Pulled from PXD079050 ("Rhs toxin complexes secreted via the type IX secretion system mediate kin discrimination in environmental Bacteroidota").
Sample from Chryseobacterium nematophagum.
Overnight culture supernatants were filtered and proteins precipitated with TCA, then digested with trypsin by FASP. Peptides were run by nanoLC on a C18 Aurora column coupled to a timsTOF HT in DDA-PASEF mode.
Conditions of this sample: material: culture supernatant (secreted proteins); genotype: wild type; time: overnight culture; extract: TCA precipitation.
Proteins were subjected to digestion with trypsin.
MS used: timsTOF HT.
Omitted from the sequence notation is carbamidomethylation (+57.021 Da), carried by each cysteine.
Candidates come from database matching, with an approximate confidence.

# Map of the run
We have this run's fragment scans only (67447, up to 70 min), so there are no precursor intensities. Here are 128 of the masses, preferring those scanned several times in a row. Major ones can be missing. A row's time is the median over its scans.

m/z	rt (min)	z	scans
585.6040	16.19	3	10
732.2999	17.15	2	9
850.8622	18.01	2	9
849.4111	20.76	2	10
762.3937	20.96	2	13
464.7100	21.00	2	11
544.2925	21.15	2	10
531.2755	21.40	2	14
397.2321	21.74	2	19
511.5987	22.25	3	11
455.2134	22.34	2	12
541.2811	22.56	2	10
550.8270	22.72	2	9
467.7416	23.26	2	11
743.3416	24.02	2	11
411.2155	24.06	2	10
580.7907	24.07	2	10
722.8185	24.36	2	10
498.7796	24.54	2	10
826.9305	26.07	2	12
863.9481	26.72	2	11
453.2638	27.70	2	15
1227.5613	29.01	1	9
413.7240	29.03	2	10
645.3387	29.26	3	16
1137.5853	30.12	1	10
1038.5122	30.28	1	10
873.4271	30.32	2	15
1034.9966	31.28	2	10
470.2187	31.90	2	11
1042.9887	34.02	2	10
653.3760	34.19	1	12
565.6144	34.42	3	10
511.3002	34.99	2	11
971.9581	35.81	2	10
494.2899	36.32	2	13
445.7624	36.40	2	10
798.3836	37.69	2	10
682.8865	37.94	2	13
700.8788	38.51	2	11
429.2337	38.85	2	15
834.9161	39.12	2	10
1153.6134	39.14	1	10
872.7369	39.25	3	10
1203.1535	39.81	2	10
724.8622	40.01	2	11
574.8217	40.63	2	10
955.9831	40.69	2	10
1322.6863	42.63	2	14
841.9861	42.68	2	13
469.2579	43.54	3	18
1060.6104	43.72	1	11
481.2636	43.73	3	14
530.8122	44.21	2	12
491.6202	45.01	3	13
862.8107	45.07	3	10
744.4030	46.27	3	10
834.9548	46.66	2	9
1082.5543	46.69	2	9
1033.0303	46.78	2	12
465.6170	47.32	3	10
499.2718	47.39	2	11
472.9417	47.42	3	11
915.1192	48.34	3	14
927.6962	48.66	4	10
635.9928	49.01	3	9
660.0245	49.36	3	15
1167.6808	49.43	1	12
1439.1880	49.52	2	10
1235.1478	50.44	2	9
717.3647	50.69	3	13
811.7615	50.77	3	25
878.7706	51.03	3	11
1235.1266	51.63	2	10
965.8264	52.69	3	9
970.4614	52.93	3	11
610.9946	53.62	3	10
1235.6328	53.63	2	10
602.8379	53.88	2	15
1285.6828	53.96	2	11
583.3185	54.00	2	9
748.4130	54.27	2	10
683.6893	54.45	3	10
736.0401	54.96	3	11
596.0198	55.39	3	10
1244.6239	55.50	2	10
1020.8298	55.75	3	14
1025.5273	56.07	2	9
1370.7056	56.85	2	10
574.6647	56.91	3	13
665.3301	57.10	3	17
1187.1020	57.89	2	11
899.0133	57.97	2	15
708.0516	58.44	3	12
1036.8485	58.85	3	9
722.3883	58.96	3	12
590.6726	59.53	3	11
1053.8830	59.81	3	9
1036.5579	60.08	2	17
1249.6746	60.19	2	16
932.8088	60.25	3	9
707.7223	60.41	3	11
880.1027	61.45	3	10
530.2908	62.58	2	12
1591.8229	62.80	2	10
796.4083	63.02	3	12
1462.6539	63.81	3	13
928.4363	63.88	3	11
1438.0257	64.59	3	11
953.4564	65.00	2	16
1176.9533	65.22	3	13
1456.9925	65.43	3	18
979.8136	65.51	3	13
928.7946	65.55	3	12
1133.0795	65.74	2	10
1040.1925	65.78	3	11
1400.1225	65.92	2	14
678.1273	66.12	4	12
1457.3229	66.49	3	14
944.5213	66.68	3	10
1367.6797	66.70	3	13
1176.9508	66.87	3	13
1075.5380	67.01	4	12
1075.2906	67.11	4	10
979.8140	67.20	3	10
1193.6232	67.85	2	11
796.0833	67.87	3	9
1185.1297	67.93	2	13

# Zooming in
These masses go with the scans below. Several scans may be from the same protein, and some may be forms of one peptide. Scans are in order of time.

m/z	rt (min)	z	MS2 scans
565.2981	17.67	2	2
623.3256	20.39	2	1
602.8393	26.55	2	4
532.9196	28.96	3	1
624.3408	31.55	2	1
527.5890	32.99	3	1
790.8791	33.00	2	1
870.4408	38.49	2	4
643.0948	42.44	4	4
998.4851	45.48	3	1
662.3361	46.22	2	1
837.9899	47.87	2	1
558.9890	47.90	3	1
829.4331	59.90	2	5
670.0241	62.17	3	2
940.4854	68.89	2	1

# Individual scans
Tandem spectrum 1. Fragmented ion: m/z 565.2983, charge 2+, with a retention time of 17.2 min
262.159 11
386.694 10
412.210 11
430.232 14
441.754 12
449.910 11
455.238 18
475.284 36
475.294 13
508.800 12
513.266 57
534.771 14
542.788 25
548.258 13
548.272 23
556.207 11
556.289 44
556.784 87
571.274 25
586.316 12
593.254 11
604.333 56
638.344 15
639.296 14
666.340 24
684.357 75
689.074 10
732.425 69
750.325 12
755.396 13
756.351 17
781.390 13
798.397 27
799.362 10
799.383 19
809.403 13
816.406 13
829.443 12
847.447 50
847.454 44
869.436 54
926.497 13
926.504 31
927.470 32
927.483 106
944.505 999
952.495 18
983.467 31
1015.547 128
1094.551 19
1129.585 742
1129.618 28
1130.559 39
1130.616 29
Proposed peptides:
#1 NAPDKETLNK | confident
Interpreted peaks: 944.505 y8 | 1129.585 precursor | 1015.547 y9 | 927.483 y8-NH3 | 556.784 precursor-NH3(2+) | 684.357 PDKETL internal | 732.425 y6 | 604.333 y5 | 869.436 b8 | 847.454 y7 | 556.289 precursor-H2O(2+) | 475.284 y4 | 983.467 b9 | 571.274 PDKET internal | 756.351 b7 | 926.497 y8-H2O | 586.316 y5-H2O | 829.443 y7-H2O

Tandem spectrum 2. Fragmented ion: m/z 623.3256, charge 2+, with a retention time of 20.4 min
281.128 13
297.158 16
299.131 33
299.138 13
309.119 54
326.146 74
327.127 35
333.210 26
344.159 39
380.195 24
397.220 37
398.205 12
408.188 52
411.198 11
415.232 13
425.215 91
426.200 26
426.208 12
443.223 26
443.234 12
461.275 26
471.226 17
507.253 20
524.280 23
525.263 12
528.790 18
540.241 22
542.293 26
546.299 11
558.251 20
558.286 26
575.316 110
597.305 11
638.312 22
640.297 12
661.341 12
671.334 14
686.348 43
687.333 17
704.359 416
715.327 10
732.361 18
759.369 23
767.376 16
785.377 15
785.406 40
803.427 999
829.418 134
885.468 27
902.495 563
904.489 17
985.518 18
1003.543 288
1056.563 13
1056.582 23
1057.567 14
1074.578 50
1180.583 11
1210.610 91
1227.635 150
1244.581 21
Proposed peptides:
#1 GNATVVENQSVK | confident
Interpreted peaks: 803.427 y7 | 902.495 y8 | 704.359 y6 | 1003.543 y9 | 575.316 y5 | 425.215 b5-H2O | 326.146 b4-H2O | 1074.578 y10 | 686.348 y6-H2O | 785.406 y7-H2O | 344.159 b4 | 327.127 b4-NH3 | 885.468 y8-NH3 | 558.286 y5-NH3 | 461.275 y4 | 426.200 b5-NH3 | 542.293 b6 | 443.223 b5 | 333.210 y3 | 524.280 b6-H2O | 528.790 y10-H2O(2+) | 985.518 y9-H2O | 687.333 y6-NH3 | 767.376 b8-H2O | 785.377 b8 | 1057.567 y10-NH3 | 671.334 b7 | 1056.563 y10-H2O | 415.232 a5 | 525.263 b6-NH3 | 443.234 y8-NH3(2+)

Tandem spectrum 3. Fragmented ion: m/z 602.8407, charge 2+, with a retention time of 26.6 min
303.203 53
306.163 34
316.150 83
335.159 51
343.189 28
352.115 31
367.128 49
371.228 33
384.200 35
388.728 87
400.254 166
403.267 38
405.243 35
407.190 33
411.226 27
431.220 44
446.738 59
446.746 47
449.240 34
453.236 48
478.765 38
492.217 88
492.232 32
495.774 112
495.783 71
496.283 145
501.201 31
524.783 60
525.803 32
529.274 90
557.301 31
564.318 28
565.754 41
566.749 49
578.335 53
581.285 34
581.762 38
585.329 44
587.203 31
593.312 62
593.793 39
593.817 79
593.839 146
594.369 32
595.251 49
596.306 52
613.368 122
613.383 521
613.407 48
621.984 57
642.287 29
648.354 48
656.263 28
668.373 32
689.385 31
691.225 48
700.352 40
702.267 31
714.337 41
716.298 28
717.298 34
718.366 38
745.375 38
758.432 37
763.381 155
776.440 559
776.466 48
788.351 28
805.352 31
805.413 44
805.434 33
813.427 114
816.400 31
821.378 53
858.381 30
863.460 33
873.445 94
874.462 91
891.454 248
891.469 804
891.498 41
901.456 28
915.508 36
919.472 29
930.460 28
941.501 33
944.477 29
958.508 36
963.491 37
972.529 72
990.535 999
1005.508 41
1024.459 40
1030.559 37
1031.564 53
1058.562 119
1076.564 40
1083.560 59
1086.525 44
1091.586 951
Proposed peptides:
#1 ITVDYGRPGVK | confident
Interpreted peaks: 990.535 y9 | 1091.586 y10 | 891.469 y8 | 776.440 y7 | 613.383 y6 | 400.254 y4 | 593.839 precursor-H2O(2+) | 1058.562 b10 | 495.774 y9(2+) | 873.445 y8-H2O | 492.217 DYGR internal | 388.728 y7(2+) | 316.150 TVD internal | 972.529 y9-H2O | 303.203 y3 | 805.413 b7 | 411.226 b4-H2O

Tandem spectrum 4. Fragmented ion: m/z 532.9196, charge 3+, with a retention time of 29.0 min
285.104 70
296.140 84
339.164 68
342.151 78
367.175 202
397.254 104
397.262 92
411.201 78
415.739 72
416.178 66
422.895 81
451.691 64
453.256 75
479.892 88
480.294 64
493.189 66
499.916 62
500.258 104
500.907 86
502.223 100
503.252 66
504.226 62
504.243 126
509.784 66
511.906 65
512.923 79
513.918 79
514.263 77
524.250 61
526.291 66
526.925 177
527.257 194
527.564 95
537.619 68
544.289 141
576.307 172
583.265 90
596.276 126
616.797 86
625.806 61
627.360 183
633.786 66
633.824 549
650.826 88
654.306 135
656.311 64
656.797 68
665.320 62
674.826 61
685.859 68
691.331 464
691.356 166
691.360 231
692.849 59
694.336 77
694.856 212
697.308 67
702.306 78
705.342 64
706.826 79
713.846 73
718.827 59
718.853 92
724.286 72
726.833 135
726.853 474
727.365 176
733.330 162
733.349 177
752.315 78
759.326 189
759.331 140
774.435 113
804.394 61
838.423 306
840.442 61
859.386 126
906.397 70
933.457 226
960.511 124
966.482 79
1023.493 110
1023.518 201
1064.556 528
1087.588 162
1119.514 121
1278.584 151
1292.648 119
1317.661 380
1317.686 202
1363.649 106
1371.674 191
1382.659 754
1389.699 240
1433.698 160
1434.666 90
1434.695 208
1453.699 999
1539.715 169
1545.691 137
Proposed peptides:
#1 GSADDKGQFFM[Oxidation]HLK | confident
Interpreted peaks: 633.824 y10(2+) | 726.853 y12(2+) | 691.331 y11(2+) | 1317.661 y11-CH4SO | 838.423 y6 | 691.360 y5 | 1434.695 y12-H2O | 1023.518 y8 | 527.257 y4-NH3 | 759.326 b8 | 627.360 y5-CH4SO | 526.925 precursor-H2O(3+) | 576.307 y9(2+) | 1539.715 y13 | 544.289 y4 | 1363.649 y11-H2O | 397.254 y3 | 966.482 y7 | 411.201 y6-NH3(2+) | 906.397 b9 | 416.178 DDKG internal | 480.294 y4-CH4SO

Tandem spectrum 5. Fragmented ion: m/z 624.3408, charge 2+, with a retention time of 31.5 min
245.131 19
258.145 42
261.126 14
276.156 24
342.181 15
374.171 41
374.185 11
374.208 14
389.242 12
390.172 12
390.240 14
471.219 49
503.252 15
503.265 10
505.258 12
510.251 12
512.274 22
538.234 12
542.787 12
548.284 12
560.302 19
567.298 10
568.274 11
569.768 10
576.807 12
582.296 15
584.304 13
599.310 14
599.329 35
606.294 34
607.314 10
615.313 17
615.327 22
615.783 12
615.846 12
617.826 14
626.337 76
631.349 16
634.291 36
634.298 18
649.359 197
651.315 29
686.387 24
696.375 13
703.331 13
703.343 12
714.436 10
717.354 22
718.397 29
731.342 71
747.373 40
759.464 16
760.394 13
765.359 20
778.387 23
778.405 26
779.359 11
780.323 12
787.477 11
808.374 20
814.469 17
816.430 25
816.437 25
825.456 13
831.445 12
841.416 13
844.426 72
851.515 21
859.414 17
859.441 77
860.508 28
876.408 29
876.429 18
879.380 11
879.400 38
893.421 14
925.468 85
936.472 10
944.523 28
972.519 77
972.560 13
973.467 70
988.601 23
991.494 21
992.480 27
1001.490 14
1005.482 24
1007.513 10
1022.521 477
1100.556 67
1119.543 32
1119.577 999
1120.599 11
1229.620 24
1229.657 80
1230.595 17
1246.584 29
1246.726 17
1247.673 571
Proposed peptides:
#1 KPPFEPYIEK | confident
Interpreted peaks: 1119.577 y9 | 1247.673 precursor | 1022.521 y8 | 649.359 y5 | 925.468 y7 | 859.441 b7 | 972.519 b8 | 731.342 PPFEPY internal | 258.145 y2-H2O | 374.171 PFE internal | 747.373 PFEPYI internal | 634.291 PFEPY internal | 944.523 a8 | 778.405 y6 | 276.156 y2 | 1005.482 y8-NH3 | 615.327 precursor-H2O(2+) | 245.131 PF internal | 631.349 y5-H2O | 582.296 b5-NH3 | 342.181 PPF internal | 503.252 y8-NH3(2+) | 374.208 PYI internal | 261.126 PY internal | 599.310 b5 | 841.416 b7-H2O | 696.375 b6 | 760.394 y6-H2O | 831.445 a7 | 389.242 y3

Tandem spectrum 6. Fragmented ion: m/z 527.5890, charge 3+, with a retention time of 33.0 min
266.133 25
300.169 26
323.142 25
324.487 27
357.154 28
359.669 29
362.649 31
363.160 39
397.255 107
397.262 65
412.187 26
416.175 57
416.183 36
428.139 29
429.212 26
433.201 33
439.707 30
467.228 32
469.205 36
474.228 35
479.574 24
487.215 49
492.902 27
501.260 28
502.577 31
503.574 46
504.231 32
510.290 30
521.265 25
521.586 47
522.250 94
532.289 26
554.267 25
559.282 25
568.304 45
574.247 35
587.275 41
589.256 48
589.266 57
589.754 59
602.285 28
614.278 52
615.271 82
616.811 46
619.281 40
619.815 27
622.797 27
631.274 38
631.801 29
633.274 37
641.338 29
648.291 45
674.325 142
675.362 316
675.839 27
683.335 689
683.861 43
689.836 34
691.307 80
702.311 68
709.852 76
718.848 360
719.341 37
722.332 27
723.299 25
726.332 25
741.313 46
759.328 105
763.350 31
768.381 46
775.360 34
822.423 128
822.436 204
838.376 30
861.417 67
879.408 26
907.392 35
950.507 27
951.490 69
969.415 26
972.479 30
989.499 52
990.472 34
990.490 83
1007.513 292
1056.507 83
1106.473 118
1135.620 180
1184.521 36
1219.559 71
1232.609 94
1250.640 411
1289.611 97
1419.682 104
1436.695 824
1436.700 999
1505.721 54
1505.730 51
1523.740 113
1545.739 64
Against scan 4, the neutral mass is about 15.99 Da lighter. The peaks in common include that scan's b8 and y3. Shifted by that mass, divided by the ion's charge: that scan's y5 to 675.362, y6 to 822.436, y7 to 950.507, y8 to 1007.513, y9(2+) to 568.304.
Proposed peptides:
#1 GSADDKGQFFMHLK | confident
Interpreted peaks: 1436.700 y12 | 683.335 y11(2+) | 1250.640 y10 | 718.848 y12(2+) | 675.362 y5 | 1007.513 y8 | 822.436 y6 | 1135.620 y9 | 674.325 y11-H2O(2+) | 1523.740 y13 | 397.255 y3 | 759.328 b8 | 1419.682 y12-NH3 | 1232.609 y10-H2O | 990.490 y8-NH3 | 709.852 y12-H2O(2+) | 416.175 FMH internal | 1505.721 y13-H2O | 521.586 precursor-H2O(3+) | 741.313 b8-H2O | 616.811 y10-H2O(2+) | 568.304 y9(2+) | 631.274 b7 | 1184.521 b11 | 574.247 b6 | 467.228 y7-NH3(2+) | 510.290 y4-H2O | 428.139 b5-H2O | 950.507 y7 | 429.212 DKGQ internal | 479.574 y12(3+)

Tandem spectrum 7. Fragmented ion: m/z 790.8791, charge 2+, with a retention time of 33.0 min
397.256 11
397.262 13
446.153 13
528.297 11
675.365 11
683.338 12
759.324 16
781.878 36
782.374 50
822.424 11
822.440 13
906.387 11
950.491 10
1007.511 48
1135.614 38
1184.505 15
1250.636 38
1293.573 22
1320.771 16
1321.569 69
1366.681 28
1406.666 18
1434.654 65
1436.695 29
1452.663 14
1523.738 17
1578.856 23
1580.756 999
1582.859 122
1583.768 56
Same neutral mass as scan 6, at another charge and at about the same time. Recurring here: scan 6's y6, y7, y8, y9, y10, y11(2+), y12 and y13.
Proposed peptides:
#1 GSADDKGQFFMHLK | confident
Interpreted peaks: 1580.756 precursor | 1321.569 b12 | 1434.654 b13 | 782.374 precursor-NH3(2+) | 1007.511 y8 | 1250.636 y10 | 1135.614 y9 | 781.878 precursor-H2O(2+) | 1436.695 y12 | 1293.573 a12 | 1523.738 y13 | 759.324 b8 | 1184.505 b11 | 822.440 y6 | 446.153 b5 | 683.338 y11(2+) | 906.387 b9 | 675.365 y5 | 397.256 y3 | 528.297 y4 | 950.491 y7

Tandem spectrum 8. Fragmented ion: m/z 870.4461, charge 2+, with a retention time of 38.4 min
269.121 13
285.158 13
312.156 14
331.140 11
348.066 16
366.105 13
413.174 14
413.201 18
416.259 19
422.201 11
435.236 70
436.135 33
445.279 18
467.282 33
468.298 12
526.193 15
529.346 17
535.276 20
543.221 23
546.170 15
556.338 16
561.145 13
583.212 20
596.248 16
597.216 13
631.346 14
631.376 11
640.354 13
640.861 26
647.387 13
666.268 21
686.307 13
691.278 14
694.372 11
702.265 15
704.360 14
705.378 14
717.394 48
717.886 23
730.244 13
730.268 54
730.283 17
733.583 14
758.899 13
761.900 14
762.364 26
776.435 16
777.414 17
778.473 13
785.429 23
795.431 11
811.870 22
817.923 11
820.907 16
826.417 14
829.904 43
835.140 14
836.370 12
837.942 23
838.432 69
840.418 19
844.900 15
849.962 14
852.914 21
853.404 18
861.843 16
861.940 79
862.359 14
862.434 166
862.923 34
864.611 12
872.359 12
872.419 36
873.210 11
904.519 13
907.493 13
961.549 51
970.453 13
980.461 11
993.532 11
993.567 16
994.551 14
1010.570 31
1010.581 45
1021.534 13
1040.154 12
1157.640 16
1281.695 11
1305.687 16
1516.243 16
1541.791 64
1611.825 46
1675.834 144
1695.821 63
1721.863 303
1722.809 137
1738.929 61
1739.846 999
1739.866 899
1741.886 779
Proposed peptides:
#1 QAMETAFGKEVLPYR | fairly confident
Interpreted peaks: 861.940 precursor-NH3(2+) | 435.236 y3 | 961.549 y8 | 1611.825 y14 | 640.861 y11(2+) | 543.221 b5-H2O | 776.435 y6 | 761.900 y13-H2O(2+) | 705.378 y12(2+) | 647.387 y5 | 904.519 y7 | 836.370 b8 | 331.140 b3

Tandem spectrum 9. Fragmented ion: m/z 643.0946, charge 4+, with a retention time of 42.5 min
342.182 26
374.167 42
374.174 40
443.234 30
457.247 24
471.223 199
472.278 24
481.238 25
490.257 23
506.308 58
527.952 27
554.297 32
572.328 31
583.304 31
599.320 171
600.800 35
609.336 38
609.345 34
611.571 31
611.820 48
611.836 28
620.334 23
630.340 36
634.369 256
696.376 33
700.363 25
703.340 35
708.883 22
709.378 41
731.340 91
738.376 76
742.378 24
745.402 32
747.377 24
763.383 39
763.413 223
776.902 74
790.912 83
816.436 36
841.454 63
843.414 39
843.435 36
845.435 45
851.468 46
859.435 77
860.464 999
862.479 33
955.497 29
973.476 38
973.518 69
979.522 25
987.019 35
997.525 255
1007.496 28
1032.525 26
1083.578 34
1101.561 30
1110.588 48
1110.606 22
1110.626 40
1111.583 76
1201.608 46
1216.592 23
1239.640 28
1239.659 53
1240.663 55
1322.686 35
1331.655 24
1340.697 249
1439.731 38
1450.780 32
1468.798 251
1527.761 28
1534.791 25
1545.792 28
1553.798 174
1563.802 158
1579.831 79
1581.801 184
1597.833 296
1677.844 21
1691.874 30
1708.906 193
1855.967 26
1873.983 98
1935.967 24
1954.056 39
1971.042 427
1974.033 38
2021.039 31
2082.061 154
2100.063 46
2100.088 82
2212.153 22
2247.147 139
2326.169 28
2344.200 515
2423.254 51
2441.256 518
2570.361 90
Compared with scan 5, the neutral mass is about 1321.68 Da heavier. Shared peaks include that scan's b5, b6 and b7. Shifted by that mass: that scan's y2 to 1597.833 (y14 here), y5 to 1971.042 (y17 here), y6 to 2100.088 (y18 here), y7 to 2247.147 (y19 here), y8 to 2344.200 (y20 here).
Proposed peptides:
#1 KPPFEPYIEKTELHPEGAIFAR | confident
Interpreted peaks: 860.464 y8 | 2441.256 y21 | 2344.200 y20 | 1971.042 y17 | 1597.833 y14 | 634.369 y6 | 997.525 y9 | 1468.798 y13 | 1340.697 y12 | 763.413 y7 | 471.223 PPFE internal | 599.320 b5 | 2082.061 y18-H2O | 2247.147 y19 | 1873.983 y16 | 731.340 PPFEPY internal | 790.912 y14-NH3(2+) | 2100.088 y18 | 1579.831 y14-H2O | 859.435 b7 | 506.308 y4 | 2423.254 y21-H2O | 611.820 y11-NH3(2+) | 374.174 PFE internal | 843.435 y8-NH3 | 1322.686 y12-H2O | 696.376 b6 | 745.402 y7-H2O | 1450.780 y13-H2O | 1101.561 b9 | 1691.874 b14-H2O | 955.497 b8-NH3 | 2326.169 y20-H2O | 1239.640 y11 | 342.182 PPF internal | 1032.525 b18(2+) | 1855.967 y16-H2O | 979.522 y9-H2O | 481.238 TELH internal | 1935.967 b16 | 472.278 IEKT internal | 747.377 PFEPYI internal | 620.334 y11(2+) | 490.257 y9-H2O(2+) | 1110.606 y10

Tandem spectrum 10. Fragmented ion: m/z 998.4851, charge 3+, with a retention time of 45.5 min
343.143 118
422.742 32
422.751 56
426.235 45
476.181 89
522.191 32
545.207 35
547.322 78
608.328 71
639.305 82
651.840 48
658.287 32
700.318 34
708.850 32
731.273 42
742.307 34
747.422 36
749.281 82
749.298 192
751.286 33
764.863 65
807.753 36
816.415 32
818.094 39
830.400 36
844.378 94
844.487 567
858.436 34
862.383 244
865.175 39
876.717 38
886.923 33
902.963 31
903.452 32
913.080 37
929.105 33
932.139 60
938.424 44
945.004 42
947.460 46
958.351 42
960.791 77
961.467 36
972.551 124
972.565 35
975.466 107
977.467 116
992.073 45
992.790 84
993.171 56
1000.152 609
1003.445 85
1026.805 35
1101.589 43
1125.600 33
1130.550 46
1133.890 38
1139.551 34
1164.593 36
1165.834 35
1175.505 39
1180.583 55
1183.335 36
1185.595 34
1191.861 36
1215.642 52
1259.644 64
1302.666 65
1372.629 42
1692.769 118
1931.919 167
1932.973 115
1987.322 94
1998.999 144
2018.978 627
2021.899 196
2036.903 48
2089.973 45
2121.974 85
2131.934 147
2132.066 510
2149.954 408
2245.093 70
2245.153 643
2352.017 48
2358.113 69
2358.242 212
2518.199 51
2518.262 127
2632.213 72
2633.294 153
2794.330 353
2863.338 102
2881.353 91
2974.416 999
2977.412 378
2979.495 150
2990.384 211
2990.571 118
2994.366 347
Proposed peptides:
#1 LSCDCILISDTHIYSNEQPTVTTGLR | confident
Interpreted peaks: 2245.153 y20 | 2018.978 y18 | 844.487 y8 | 2132.066 y19 | 2149.954 b18 | 862.383 b7 | 2358.242 y21 | 2021.899 b17 | 749.298 b6 | 2633.294 y23 | 2131.934 b18-H2O | 2518.262 y22 | 972.551 y9 | 343.143 b3-H2O | 975.466 b8 | 2863.338 y25-NH3 | 844.378 b7-H2O | 476.181 b4 | 2121.974 a18 | 547.322 y5 | 960.791 y25(3+) | 2632.213 b23-NH3 | 608.328 y11(2+) | 1302.666 y12 | 764.863 b13(2+) | 1259.644 y22(2+) | 422.751 y8(2+) | 1215.642 y11 | 651.840 y12(2+) | 426.235 QPTV internal | 938.424 b16-NH3(2+) | 1101.589 y10 | 858.436 y15(2+)

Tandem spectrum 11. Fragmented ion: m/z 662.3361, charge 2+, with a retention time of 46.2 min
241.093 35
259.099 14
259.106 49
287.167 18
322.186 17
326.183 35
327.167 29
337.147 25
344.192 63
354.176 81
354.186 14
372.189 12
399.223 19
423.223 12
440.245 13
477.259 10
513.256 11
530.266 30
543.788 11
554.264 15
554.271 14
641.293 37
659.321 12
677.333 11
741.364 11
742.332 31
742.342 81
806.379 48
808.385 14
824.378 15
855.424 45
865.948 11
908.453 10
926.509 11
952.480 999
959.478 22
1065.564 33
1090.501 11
Proposed peptides:
#1 GGGSIPITSMFEK | confident
Interpreted peaks: 952.480 y8 | 742.342 y6 | 354.176 b5-H2O | 344.192 a5 | 259.106 b4 | 855.424 y7 | 641.293 y5 | 241.093 b4-H2O | 1065.564 y9 | 530.266 PITSM internal | 399.223 PITS internal | 554.264 y4 | 372.189 b5 | 423.223 y3 | 677.333 PITSMF internal

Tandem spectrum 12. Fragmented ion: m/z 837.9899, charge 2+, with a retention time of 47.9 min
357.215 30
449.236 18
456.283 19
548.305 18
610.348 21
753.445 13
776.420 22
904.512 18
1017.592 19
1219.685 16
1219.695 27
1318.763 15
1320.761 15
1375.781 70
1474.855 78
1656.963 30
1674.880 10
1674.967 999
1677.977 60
Proposed peptides:
#1 SIVGVTTLKDIVSSAGK | confident
Interpreted peaks: 1674.967 precursor | 1474.855 y15 | 1375.781 y14 | 357.215 b4 | 776.420 y8 | 610.348 y12(2+) | 1017.592 y10 | 456.283 b5 | 449.236 y5 | 904.512 y9 | 548.305 y6 | 1219.685 y12 | 1318.763 y13 | 753.445 b8-H2O

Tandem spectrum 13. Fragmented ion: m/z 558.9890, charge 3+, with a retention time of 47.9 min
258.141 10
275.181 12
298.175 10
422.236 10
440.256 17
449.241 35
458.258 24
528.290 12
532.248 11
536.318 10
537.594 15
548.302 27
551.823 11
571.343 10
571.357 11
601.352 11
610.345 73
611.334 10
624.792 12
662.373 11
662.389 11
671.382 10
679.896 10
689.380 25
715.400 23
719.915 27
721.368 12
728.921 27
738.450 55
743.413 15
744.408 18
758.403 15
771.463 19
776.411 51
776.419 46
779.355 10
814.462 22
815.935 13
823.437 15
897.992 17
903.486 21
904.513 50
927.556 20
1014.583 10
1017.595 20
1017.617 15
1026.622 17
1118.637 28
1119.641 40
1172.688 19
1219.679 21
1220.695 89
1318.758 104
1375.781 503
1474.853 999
Same neutral mass as scan 12, at another charge and at about the same time. Shared peaks include scan 12's y8, y9, y10, y12, y12(2+), y13, y14 and y15.
Proposed peptides:
#1 SIVGVTTLKDIVSSAGK | confident
Interpreted peaks: 1474.853 y15 | 1375.781 y14 | 1318.758 y13 | 610.345 y12(2+) | 776.411 y8 | 904.513 y9 | 449.241 y5 | 1118.637 y11 | 548.302 y6 | 728.921 y15-H2O(2+) | 458.258 TLKD internal | 1219.679 y12 | 1017.595 y10 | 771.463 b8 | 758.403 y8-H2O | 601.352 y12-H2O(2+) | 258.141 y3-NH3 | 1014.583 b10

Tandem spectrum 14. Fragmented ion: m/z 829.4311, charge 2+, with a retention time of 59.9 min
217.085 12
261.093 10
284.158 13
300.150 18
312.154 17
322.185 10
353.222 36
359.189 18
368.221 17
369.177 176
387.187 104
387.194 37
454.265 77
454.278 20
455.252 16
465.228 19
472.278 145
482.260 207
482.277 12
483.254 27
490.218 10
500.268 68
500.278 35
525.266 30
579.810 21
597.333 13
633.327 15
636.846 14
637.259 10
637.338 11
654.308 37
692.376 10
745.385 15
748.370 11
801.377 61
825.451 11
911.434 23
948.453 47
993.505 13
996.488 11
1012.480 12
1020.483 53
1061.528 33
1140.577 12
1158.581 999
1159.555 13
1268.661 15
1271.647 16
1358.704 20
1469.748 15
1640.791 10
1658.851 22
Proposed peptides:
#1 GIESIPLFFENYTK | confident
Interpreted peaks: 1158.581 y9 | 482.260 b5-H2O | 369.177 b4-H2O | 472.278 a5 | 387.187 b4 | 500.268 b5 | 801.377 y6 | 948.453 y7 | 654.308 y5 | 1061.528 y8 | 525.266 y4 | 1358.704 y11 | 359.189 a4 | 300.150 b3 | 1271.647 y10 | 1469.748 y12-H2O | 597.333 b6 | 1140.577 y9-H2O | 748.370 PLFFEN internal

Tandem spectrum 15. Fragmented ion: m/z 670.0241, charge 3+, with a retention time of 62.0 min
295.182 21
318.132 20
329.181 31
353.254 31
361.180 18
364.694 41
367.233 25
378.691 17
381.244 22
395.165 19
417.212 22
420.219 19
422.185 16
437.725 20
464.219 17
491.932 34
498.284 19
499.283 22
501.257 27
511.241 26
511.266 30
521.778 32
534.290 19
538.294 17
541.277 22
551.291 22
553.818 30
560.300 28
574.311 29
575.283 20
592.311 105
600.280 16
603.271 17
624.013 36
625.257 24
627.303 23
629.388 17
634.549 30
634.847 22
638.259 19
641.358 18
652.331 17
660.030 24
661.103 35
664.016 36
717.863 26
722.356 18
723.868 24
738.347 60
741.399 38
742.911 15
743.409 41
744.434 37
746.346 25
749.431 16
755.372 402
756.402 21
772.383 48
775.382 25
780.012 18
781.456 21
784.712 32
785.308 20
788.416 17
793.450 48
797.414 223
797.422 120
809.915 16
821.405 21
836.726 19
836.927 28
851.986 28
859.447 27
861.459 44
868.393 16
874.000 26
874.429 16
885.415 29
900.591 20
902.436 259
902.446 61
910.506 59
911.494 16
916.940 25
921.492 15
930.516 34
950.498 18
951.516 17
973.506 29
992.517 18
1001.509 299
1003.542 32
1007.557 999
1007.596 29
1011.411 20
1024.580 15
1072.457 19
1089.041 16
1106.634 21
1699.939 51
Proposed peptides:
#1 KYSVNYFVPIGLEGFFK | confident
Interpreted peaks: 1007.557 y9 | 755.372 b6 | 1001.509 b8 | 902.436 b7 | 797.422 y7 | 592.311 b5 | 738.347 b6-NH3 | 910.506 y8 | 664.016 precursor-H2O(3+) | 553.818 y10(2+) | 885.415 b7-NH3 | 501.257 b8(2+) | 367.233 VPIG internal | 541.277 b9-NH3(2+) | 634.847 b11(2+) | 1106.634 y10 | 575.283 b5-NH3

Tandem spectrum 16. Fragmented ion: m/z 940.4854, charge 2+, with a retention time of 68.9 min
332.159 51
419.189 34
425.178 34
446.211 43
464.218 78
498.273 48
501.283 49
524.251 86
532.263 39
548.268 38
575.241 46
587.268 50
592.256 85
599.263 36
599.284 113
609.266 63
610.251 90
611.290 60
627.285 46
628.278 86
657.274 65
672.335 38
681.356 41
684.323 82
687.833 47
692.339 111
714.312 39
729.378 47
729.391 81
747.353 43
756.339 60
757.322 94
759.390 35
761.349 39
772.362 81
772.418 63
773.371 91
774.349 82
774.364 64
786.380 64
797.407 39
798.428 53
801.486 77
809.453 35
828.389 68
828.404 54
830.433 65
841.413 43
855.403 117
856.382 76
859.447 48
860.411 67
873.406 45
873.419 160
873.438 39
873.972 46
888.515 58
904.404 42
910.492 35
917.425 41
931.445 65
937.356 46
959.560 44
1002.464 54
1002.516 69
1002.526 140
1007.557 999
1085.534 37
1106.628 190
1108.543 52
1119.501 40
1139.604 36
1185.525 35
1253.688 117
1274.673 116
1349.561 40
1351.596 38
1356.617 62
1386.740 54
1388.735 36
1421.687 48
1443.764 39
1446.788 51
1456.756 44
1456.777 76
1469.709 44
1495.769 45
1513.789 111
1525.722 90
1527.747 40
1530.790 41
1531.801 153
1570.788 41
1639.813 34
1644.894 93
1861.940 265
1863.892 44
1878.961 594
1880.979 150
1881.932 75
Against scan 15, this peptide measures about 128.09 Da lighter. Recurring here: that scan's y7, y8, y9 and y10. Shifted by that mass: that scan's b5 to 464.218 (b4 here), b6 to 627.285 (b5 here), b7 to 774.349 (b6 here), b8 to 873.419 (b7 here).
Proposed peptides:
#1 YSVNYFVPIGLEGFFK | confident
Interpreted peaks: 1007.557 y9 | 1106.628 y10 | 873.419 b7 | 855.403 b7-H2O | 1253.688 y11 | 599.284 a5 | 1513.789 y13-NH3 | 757.322 b6-NH3 | 610.251 b5-NH3 | 524.251 VNYF internal | 774.349 b6 | 464.218 b4 | 856.382 b7-NH3 | 609.266 b5-H2O | 756.339 b6-H2O | 332.159 b3-H2O | 1421.687 b13-H2O | 498.273 y4 | 627.285 b5 | 446.211 b4-H2O | 1530.790 y13 | 797.407 y7 | 910.492 y8

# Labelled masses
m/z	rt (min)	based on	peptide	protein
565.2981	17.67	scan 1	NAPDKETLNK	RHS repeat-associated core domain-containing protein (A0A3M7LGW4)
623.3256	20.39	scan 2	GNATVVENQSVK	Aerolysin family beta-barrel pore-forming toxin (A0A3M7L8C0)
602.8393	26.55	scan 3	ITVDYGRPGVK	DUF2911 domain-containing protein (A0A3M7LCW6)
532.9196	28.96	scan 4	GSADDKGQFFM[Oxidation]HLK	Dipeptidase (A0A3M7L6U5)
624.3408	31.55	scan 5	KPPFEPYIEK	Dipeptidase (A0A3M7L6U5)
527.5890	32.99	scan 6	GSADDKGQFFMHLK	Dipeptidase (A0A3M7L6U5)
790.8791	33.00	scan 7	GSADDKGQFFMHLK	Dipeptidase (A0A3M7L6U5)
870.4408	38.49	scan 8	QAMETAFGKEVLPYR	Dipeptidase (A0A3M7L6U5)
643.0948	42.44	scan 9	KPPFEPYIEKTELHPEGAIFAR	Dipeptidase (A0A3M7L6U5)
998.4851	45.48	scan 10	LSCDCILISDTHIYSNEQPTVTTGLR	Dipeptidase (A0A3M7L6U5)
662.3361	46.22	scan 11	GGGSIPITSMFEK	Dipeptidase (A0A3M7L6U5)
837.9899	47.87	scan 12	SIVGVTTLKDIVSSAGK	RHS repeat-associated core domain-containing protein (A0A3M7LGW4)
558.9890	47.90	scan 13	SIVGVTTLKDIVSSAGK	RHS repeat-associated core domain-containing protein (A0A3M7LGW4)
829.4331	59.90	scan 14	GIESIPLFFENYTK	Dipeptidase (A0A3M7L6U5)
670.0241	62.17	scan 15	KYSVNYFVPIGLEGFFK	Aerolysin family beta-barrel pore-forming toxin (A0A3M7L8C0)
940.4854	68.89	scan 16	YSVNYFVPIGLEGFFK	Aerolysin family beta-barrel pore-forming toxin (A0A3M7L8C0)

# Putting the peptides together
- Scans 1, 12 and 13: 2 peptides of RHS repeat-associated core domain-containing protein (D1632_02285, A0A3M7LGW4). These scans cover residues 400-416 and 1018-1027 of its 1139 residues.
- Scans 2, 15 and 16: 3 peptides of Aerolysin family beta-barrel pore-forming toxin (D1632_11525, A0A3M7L8C0). These scans cover residues 249-265 and 297-308 of its 317 residues.
- Scans 4, 5, 6, 7, 8, 9, 10, 11 and 14: 7 peptides of Dipeptidase (D1632_11860, A0A3M7L6U5). These scans cover residues 100-135, 176-201, 386-413 and 446-459 of its 459 residues.